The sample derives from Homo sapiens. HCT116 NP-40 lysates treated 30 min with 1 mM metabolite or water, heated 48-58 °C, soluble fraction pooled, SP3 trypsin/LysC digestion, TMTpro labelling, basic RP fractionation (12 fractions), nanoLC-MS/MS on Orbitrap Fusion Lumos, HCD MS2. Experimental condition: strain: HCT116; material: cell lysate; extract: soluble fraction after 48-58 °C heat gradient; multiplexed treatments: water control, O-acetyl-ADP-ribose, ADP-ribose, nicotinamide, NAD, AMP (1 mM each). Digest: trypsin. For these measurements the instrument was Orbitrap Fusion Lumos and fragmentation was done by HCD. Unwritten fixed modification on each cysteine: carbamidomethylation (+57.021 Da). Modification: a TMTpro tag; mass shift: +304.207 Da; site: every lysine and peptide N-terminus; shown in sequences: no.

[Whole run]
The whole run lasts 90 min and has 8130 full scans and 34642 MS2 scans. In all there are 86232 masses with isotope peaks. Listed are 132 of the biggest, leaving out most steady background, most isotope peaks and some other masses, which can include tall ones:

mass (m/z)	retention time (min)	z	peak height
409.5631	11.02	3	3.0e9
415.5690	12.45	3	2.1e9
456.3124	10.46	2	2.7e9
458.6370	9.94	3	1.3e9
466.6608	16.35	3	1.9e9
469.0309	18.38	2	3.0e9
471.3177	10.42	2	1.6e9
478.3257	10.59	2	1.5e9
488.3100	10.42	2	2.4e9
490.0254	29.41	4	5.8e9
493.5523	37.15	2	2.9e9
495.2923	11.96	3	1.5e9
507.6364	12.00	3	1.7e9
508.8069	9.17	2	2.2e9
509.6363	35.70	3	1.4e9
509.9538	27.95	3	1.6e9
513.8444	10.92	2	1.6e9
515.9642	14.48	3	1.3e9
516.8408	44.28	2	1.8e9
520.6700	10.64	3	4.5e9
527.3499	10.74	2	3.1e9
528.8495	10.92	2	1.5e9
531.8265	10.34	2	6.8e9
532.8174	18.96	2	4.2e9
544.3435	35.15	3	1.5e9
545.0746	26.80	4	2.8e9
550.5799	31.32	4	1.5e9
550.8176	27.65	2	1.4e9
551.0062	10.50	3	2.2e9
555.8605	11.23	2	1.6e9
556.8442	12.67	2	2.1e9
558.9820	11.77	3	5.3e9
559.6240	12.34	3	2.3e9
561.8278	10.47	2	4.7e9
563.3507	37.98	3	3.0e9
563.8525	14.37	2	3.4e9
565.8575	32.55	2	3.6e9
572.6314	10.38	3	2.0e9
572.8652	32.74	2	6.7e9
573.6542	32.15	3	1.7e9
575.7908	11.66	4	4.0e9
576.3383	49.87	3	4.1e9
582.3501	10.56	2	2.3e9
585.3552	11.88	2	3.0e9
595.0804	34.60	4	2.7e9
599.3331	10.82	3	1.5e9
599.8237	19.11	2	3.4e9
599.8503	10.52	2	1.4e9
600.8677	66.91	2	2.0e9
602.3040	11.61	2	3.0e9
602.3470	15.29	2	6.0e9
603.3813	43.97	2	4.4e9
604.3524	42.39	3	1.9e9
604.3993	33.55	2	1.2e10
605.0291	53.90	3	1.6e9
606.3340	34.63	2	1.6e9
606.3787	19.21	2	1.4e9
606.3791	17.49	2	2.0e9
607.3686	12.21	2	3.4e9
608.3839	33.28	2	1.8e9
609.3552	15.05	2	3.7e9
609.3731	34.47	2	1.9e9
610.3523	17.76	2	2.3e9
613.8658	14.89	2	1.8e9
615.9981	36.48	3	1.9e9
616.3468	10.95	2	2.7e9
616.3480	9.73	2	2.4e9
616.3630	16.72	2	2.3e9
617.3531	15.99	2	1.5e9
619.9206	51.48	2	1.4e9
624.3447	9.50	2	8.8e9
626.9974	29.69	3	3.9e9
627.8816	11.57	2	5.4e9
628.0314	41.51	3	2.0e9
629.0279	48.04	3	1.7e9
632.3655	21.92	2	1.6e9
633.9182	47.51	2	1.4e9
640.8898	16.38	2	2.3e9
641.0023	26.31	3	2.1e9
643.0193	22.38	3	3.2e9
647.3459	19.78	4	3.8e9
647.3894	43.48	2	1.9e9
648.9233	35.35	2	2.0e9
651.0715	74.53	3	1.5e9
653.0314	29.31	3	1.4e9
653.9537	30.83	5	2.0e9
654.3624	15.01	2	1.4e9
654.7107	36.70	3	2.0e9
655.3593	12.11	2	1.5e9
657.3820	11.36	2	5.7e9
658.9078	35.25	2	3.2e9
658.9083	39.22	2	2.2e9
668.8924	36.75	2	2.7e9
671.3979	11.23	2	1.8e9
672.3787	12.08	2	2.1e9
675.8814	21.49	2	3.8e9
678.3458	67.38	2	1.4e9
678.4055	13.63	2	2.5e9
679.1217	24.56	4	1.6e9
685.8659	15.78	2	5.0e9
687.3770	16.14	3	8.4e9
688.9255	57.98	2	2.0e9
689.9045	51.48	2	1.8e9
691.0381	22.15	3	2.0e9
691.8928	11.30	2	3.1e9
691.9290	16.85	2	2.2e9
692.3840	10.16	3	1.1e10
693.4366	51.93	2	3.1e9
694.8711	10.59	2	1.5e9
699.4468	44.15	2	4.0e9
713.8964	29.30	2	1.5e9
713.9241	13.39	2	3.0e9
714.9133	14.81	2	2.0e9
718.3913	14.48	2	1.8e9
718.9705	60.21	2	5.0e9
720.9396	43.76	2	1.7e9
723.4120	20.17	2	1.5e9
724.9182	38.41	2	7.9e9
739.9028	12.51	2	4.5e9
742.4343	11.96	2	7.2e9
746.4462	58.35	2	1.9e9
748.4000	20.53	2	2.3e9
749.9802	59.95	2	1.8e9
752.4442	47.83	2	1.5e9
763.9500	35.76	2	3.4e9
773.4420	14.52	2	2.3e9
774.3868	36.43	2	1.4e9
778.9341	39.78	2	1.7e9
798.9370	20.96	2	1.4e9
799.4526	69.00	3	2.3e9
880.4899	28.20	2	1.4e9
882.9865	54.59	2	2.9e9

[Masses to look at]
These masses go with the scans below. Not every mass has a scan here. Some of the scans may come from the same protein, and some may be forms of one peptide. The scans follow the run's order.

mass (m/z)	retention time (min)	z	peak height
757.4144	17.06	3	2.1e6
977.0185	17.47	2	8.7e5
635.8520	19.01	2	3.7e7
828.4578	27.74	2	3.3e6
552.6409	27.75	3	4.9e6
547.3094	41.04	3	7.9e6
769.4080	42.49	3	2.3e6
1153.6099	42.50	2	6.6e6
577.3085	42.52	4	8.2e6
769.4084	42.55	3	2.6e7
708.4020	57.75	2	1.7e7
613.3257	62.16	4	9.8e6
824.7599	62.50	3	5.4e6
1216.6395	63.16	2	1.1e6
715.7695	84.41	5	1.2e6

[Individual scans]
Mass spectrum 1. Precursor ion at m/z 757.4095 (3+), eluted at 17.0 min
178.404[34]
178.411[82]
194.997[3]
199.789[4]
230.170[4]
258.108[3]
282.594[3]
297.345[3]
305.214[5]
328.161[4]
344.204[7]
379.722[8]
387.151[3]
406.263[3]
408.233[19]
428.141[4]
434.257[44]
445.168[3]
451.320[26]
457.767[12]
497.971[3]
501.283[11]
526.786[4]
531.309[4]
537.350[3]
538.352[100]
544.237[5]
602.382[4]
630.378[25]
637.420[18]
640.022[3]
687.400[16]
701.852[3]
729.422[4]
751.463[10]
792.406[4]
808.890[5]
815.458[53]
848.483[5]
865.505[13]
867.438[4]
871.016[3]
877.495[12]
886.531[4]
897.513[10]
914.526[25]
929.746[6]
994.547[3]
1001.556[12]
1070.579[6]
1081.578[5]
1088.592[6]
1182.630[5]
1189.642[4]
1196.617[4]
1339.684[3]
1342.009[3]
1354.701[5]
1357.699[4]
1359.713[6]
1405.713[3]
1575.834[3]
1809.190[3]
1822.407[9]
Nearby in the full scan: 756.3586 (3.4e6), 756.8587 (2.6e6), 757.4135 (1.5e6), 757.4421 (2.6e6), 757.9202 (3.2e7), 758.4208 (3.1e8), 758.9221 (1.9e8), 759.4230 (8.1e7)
Fragment assignments:
ion	m/z
y2+	538.352
b6+	815.458
b1+	434.257
y1+	451.320
b7+	914.526
b3+	630.378
y3+	637.420
b4+	687.400
y5+	865.505
b8+	1001.556
y4+	751.463
b9+	1088.592
b9-H2O+	1070.579
y8+	1182.630
y5-NH3+	848.483
y7+	1081.578
whole tag	305.214
b2+	531.309
y13++	792.406
NNV internal	328.161
b10+	1189.642
a7+	886.531
a3+	602.382
a1+	406.263
SENN internal	445.168
b12+	1405.713
y6+	994.547
Peptide: EPVGAGVSSTSENNVSK (prob. 0.99)
Source protein: Isoform 3 of Kinesin-like protein KIF1B (KIF1B, O60333-3)

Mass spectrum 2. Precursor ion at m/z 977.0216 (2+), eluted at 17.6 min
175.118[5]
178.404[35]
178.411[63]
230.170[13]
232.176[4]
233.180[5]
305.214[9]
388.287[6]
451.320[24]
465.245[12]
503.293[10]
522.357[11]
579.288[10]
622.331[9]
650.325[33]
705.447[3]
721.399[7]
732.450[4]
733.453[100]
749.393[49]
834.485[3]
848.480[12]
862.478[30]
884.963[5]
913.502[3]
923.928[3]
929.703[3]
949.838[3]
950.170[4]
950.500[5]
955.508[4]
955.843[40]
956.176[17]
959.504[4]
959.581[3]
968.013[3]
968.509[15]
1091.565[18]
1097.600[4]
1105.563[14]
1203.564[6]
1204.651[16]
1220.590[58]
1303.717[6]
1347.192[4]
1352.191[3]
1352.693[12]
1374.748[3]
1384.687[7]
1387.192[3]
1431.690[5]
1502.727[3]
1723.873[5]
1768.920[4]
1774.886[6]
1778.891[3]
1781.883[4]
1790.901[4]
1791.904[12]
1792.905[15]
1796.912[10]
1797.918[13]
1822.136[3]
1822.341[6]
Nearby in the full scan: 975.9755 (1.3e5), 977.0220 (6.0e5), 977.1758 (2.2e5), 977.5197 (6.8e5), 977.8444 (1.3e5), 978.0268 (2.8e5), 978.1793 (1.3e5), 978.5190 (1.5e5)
Fragment assignments:
ion	m/z
y4+	733.453
b8+	1220.590
b4+	749.393
b3+	650.325
b5+	862.478
y1+	451.320
y7+	1091.565
y8+	1204.651
parent-NH3++	968.509
b7+	1105.563
b1+	465.245
y5+	848.480
y2+	522.357
b2+	579.288
a3+	622.331
whole tag	305.214
a4+	721.399
b8-NH3+	1203.564
y9+	1303.717
b10+	1431.690
y10+	1374.748
b11+	1502.727
parent-H2O++	968.013
a5+	834.485
Peptide: CNAVINEDPNAK (prob. 0.99)
Source protein: Isoform 3 of Kinesin-like protein KIF1B (KIF1B, O60333-3) (or a close relative)

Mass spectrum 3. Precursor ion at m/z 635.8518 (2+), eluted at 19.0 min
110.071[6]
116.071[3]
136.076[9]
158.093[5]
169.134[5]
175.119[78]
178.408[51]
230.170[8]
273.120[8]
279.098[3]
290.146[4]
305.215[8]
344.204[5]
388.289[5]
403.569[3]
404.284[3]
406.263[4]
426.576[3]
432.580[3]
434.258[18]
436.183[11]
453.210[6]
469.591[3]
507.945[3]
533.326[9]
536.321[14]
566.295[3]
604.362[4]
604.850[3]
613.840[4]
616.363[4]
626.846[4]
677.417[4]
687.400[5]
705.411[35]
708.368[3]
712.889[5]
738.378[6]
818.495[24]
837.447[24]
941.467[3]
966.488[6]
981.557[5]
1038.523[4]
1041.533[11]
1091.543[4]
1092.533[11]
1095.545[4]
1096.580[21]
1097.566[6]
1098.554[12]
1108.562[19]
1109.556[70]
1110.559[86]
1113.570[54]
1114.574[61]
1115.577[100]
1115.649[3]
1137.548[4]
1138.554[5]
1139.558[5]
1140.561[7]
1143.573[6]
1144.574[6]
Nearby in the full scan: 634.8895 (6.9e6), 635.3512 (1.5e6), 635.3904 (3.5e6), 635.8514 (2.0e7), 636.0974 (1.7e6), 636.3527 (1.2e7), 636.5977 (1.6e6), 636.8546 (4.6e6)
Fragment assignments:
ion	m/z
y1+	175.119
b4+	705.411
y7+	837.447
b5+	818.495
b7+	1096.580
b1+	434.258
y3-NH3+	436.183
Y immonium	136.076
b2+	533.326
whole tag	305.215
y2-NH3+	273.120
y6+	738.378
y3+	453.210
y1-NH3+	158.093
b6+	981.557
b4-H2O+	687.400
b3-H2O+	616.363
a4+	677.417
a1+	406.263
parent-H2O++	626.846
y2+	290.146
y4+	566.295
Peptide: EVTAIYDR (prob. 0.99)
Source protein: Pre-mRNA-processing factor 39 (PRPF39, Q86UA1)

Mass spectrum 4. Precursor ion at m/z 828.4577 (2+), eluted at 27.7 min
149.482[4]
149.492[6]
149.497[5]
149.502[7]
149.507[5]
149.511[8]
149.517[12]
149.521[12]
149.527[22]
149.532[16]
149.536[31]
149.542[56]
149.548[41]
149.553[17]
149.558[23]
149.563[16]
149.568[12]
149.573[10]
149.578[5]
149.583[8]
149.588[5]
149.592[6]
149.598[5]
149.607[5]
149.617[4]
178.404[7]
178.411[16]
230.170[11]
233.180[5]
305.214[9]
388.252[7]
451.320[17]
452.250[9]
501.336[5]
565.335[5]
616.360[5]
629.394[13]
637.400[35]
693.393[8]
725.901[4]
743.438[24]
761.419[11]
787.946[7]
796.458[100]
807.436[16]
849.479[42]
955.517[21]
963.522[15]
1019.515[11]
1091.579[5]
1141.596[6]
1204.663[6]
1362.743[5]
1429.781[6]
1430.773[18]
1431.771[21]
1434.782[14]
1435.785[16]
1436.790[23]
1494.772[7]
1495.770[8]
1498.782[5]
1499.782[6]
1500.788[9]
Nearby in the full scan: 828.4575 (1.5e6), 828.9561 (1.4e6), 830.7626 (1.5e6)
Fragment assignments:
ion	m/z
parent-CH4SO++	796.458
y4+	849.479
y2+	637.400
b4-CH4SO+	743.438
b6-CH4SO+	955.517
y1+	451.320
b4+	807.436
y5+	963.522
b3-CH4SO+	629.394
b6+	1019.515
whole tag	305.214
b1+	452.250
b3+	693.393
b7-CH4SO+	1141.596
y7+	1204.663
b2+	565.335
y6+	1091.579
b2-CH4SO+	501.336
Peptide: M[Oxidation]LQNPDWK (prob. 0.99)
Source protein: Importin-5 (IPO5, O00410)

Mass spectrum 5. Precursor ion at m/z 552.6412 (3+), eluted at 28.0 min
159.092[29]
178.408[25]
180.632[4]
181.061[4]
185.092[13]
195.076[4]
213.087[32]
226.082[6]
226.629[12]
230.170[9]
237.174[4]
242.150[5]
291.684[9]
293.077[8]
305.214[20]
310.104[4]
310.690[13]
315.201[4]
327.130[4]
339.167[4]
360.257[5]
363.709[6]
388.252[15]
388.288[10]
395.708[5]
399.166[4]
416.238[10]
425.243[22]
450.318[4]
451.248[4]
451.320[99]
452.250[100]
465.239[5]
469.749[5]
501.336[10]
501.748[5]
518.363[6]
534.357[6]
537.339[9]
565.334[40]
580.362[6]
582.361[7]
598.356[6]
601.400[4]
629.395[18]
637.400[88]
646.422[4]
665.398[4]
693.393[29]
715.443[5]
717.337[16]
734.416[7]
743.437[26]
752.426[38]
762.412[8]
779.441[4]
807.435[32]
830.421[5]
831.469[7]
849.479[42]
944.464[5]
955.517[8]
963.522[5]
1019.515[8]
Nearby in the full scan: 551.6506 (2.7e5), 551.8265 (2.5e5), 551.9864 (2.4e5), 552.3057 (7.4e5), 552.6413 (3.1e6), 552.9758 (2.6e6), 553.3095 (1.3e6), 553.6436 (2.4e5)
The same neutral mass as scan 4, in a different charge state and at about the same time. Shared peaks include scan 4's b2+, b3+, b4+, b6+, y1+, y2+, y4+ and y5+.
Fragment assignments:
ion	m/z
b1+	452.250
y1+	451.320
y2+	637.400
y4+	849.479
b2+	565.334
y3+	752.426
b4+	807.435
PD internal	213.087
b3+	693.393
W immonium	159.092
b4-CH4SO+	743.437
y4++	425.243
whole tag	305.214
b3-CH4SO+	629.395
y2-NH3++	310.690
PD-CO internal	185.092
y4-H2O++	416.238
b2-CH4SO+	501.336
a2+	537.339
b6-CH4SO+	955.517
b6+	1019.515
y4-H2O+	831.469
y3-H2O+	734.416
LQ internal	242.150
y5+	963.522
a4+	779.441
a3+	665.398
NPD internal	327.130
PDW internal	399.166
Peptide: M[Oxidation]LQNPDWK (prob. 0.99)
Source protein: Importin-5 (IPO5, O00410)

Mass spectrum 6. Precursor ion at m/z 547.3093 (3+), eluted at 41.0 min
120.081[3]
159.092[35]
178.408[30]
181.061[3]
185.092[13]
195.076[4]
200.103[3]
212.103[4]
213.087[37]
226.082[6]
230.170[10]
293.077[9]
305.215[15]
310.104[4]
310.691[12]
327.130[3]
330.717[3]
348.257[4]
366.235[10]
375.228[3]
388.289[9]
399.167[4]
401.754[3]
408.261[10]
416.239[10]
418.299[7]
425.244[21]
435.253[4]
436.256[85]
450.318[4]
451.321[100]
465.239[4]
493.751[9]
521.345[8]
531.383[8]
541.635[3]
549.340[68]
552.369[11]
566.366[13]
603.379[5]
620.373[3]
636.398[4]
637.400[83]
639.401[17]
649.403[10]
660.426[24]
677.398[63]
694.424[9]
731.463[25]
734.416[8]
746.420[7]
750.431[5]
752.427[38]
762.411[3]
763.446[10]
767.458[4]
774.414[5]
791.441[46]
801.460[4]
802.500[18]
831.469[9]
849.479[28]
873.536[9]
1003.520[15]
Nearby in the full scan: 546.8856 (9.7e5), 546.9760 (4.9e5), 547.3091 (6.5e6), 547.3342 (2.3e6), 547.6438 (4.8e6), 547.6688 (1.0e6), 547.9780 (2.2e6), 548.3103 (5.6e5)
Relative to scan 4, the neutral mass is about 15.99 Da lighter. Shared peaks include scan 4's y1+, y2+ and y4+. Moved by the same mass: that scan's b1+ to 436.256, b2+ to 549.340, b3+ to 677.398, b4+ to 791.441, b6+ to 1003.520.
Fragment assignments:
ion	m/z
y1+	451.321
b1+	436.256
y2+	637.400
b2+	549.340
b3+	677.398
b4+	791.441
y3+	752.427
PD internal	213.087
W immonium	159.092
y4+	849.479
y4++	425.244
whole tag	305.215
b6+	1003.520
PD-CO internal	185.092
y2-NH3++	310.691
y4-H2O++	416.239
a1+	408.261
a3+	649.403
a4+	763.446
y4-H2O+	831.469
y3-H2O+	734.416
a2+	521.345
b4-NH3+	774.414
PDW internal	399.167
NP internal	212.103
NPD internal	327.130
parent-NH3+++	541.635
y2-NH3+	620.373
Peptide: MLQNPDWK (prob. 0.99)
Source protein: Importin-5 (IPO5, O00410)

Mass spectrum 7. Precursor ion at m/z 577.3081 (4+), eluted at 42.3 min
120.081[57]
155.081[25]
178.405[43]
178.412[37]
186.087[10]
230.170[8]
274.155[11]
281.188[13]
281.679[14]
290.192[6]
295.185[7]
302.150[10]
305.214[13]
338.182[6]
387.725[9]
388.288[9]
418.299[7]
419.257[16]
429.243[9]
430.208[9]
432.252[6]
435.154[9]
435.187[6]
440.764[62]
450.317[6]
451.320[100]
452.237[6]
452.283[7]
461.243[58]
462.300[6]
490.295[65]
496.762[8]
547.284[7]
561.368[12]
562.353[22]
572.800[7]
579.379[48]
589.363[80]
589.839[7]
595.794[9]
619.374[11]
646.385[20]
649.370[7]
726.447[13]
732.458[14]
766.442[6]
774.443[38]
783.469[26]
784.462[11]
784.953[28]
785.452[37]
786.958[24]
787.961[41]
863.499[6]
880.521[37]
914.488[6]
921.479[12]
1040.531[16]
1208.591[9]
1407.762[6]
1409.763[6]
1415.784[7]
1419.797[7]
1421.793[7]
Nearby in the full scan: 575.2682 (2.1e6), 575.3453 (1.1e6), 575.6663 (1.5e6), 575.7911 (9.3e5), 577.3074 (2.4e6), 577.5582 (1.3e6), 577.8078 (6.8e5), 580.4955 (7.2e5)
Fragment assignments:
ion	m/z
y1+	451.320
b3+	589.363
b2+	490.295
y5++	440.764
F immonium	120.081
y2+	579.379
b5+	774.443
y5+	880.521
y4+	783.469
PG internal	155.081
y2-NH3+	562.353
b4+	646.385
b1+	419.257
y2-NH3++	281.679
y3+	726.447
whole tag	305.214
b6+	921.479
a3+	561.368
PGF internal	302.150
GQ internal	186.087
b9+	1208.591
PGFQ internal	430.208
M[Oxidation]ATD internal	435.154
parent-H2O++++	572.800
y2++	290.192
a2+	462.300
y4-NH3+	766.442
ATDF internal	435.187
y5-NH3++	432.252
y5-NH3+	863.499
Peptide: NAVGQM[Oxidation]ATDFAPGFQK (prob. 0.99)
Source protein: Importin-5 (IPO5, O00410)

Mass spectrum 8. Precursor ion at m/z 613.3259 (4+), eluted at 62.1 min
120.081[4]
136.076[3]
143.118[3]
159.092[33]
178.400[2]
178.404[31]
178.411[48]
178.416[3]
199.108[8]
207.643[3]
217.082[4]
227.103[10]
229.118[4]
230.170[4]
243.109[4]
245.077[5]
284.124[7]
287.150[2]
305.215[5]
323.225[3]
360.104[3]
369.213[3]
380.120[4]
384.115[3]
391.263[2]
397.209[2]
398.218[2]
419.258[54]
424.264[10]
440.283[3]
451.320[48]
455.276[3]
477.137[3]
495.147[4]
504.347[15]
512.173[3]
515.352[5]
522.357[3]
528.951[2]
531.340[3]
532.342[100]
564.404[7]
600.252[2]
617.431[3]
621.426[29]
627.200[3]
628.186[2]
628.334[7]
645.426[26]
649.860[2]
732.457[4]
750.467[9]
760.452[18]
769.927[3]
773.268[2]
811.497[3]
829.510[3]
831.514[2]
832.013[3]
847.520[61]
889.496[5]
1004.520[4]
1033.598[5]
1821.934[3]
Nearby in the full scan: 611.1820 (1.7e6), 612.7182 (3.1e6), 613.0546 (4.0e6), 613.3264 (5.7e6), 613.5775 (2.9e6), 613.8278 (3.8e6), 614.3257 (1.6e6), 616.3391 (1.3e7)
Fragment assignments:
ion	m/z
b2+	532.342
y5+	847.520
b1+	419.258
y1+	451.320
W immonium	159.092
y3+	621.426
b3+	645.426
b4+	760.452
a2+	504.347
y5++	424.264
PE internal	227.103
y4+	750.467
PE-CO internal	199.108
PEG internal	284.124
y2+	564.404
DE internal	245.077
b5+	889.496
y6+	1033.598
whole tag	305.215
NQ internal	243.109
DE-CO internal	217.082
ID internal	229.118
b6+	1004.520
y4-H2O+	732.457
DED internal	360.104
a3+	617.431
y5-H2O+	829.510
a1+	391.263
PEGL internal	397.209
Peptide: NLIDEDGNNQWPEGLK (prob. 0.99)
Source protein: Importin-5 (IPO5, O00410)

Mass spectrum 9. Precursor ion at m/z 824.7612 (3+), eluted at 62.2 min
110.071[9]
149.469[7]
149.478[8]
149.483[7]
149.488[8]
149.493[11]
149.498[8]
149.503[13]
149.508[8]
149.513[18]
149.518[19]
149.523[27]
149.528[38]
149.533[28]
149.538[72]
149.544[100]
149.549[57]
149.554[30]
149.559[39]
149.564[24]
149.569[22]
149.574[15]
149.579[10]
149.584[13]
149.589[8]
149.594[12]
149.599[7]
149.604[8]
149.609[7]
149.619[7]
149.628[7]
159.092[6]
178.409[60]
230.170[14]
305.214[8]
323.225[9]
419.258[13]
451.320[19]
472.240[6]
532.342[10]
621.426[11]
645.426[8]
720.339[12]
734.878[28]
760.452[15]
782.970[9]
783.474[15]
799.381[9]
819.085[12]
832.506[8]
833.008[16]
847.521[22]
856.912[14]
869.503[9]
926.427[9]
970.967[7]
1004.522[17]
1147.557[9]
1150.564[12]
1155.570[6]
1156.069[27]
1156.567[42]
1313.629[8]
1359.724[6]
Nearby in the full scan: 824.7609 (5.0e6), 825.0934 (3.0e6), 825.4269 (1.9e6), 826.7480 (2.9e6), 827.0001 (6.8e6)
Fragment assignments: none
Peptide: none found

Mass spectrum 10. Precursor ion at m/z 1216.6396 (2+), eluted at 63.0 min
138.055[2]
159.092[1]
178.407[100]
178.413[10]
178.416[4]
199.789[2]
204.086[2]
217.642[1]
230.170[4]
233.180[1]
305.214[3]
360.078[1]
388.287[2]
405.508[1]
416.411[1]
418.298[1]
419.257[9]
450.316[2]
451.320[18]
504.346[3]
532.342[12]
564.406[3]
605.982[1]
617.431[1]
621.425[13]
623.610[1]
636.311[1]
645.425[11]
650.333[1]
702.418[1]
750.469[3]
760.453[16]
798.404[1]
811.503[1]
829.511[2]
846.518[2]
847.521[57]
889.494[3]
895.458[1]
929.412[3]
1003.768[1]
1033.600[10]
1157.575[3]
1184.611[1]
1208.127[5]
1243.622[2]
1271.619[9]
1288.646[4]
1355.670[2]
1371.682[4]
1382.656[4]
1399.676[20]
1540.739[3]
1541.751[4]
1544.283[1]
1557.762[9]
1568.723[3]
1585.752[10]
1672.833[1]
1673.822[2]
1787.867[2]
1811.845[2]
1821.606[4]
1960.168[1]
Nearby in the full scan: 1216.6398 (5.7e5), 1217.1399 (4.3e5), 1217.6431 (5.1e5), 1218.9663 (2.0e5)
Compared with scan 8, this peptide measures about 18.01 Da lighter. The peaks in common include that scan's b4+, b5+, y1+, y2+, y3+, y4+, y5+ and y6+.
Fragment assignments:
ion	m/z
y5+	847.521
b10+	1399.676
y1+	451.320
b4+	760.453
y3+	621.425
b2+	532.342
b3+	645.425
y6+	1033.600
b11+	1585.752
a11+	1557.762
b1+	419.257
b9+	1271.619
parent-NH3++	1208.127
b10-NH3+	1382.656
a10+	1371.682
whole tag	305.214
b8+	1157.575
b5+	889.494
a2+	504.346
b11-NH3+	1568.723
y2+	564.406
y4+	750.469
y5-H2O+	829.511
a9+	1243.622
y13+	1787.867
b13+	1811.845
y12+	1672.833
a3+	617.431
W immonium	159.092
Peptide: NLIDED[Dehydrated]GNNQWPEGLK (prob. 0.85)
Source protein: Importin-5 (IPO5, O00410)

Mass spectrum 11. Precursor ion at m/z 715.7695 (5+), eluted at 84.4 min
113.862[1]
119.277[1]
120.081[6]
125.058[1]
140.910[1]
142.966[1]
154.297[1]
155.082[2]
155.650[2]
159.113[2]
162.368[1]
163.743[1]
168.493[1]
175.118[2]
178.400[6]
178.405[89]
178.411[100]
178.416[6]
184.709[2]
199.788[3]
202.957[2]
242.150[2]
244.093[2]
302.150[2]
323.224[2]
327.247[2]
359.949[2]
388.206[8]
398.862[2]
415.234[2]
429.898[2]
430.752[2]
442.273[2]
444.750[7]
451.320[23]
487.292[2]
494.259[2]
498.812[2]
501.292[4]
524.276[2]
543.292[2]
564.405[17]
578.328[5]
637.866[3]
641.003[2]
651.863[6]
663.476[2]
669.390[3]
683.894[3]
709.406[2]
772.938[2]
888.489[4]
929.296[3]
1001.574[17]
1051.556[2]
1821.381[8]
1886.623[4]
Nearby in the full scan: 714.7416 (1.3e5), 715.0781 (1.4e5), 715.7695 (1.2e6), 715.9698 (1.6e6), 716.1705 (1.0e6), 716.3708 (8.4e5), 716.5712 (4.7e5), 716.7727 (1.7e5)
Fragment assignments:
ion	m/z
y1+	451.320
y2+	564.405
b6+	1001.574
b4++	388.206
b5++	444.750
b9++	651.863
F immonium	120.081
b8++	578.328
b6++	501.292
b5+	888.489
y3+	663.476
LPGF internal	415.234
b1+	442.273
PGFLQ internal	543.292
PGF internal	302.150
Peptide: HFADLLPGFLQAVNDSCYQNDDSVLK (prob. 0.90)
Source protein: Importin-5 (IPO5, O00410)

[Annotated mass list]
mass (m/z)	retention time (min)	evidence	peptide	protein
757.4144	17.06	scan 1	EPVGAGVSSTSENNVSK	KIF1B
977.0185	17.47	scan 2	CNAVINEDPNAK	KIF1B (or a close relative)
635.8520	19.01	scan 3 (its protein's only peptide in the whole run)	EVTAIYDR	PRPF39 (rests on one peptide)
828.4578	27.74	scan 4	M[Oxidation]LQNPDWK	IPO5
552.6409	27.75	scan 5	M[Oxidation]LQNPDWK	IPO5
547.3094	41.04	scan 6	MLQNPDWK	IPO5
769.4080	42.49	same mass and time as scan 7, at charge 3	NAVGQM[Oxidation]ATDFAPGFQK	IPO5
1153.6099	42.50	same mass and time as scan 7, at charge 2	NAVGQM[Oxidation]ATDFAPGFQK	IPO5
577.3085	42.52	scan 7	NAVGQM[Oxidation]ATDFAPGFQK	IPO5
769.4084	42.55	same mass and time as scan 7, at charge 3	NAVGQM[Oxidation]ATDFAPGFQK	IPO5
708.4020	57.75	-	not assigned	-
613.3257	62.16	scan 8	NLIDEDGNNQWPEGLK	IPO5
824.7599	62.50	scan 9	not assigned	-
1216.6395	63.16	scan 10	NLIDED[Dehydrated]GNNQWPEGLK	IPO5
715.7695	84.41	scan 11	HFADLLPGFLQAVNDSCYQNDDSVLK	IPO5

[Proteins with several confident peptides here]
- Scans 1 and 2: 2 peptides of Isoform 3 of Kinesin-like protein KIF1B (KIF1B, O60333-3). These scans cover residues 350-361 and 876-892 of its 1153 residues. 1 of the peptides could also come from a close relative.
- Scans 4, 5, 6, 7, 8, 10 and 11: 4 peptides of Importin-5 (IPO5, O00410). These scans cover residues 119-134, 213-238, 366-373 and 421-436 of its 1097 residues.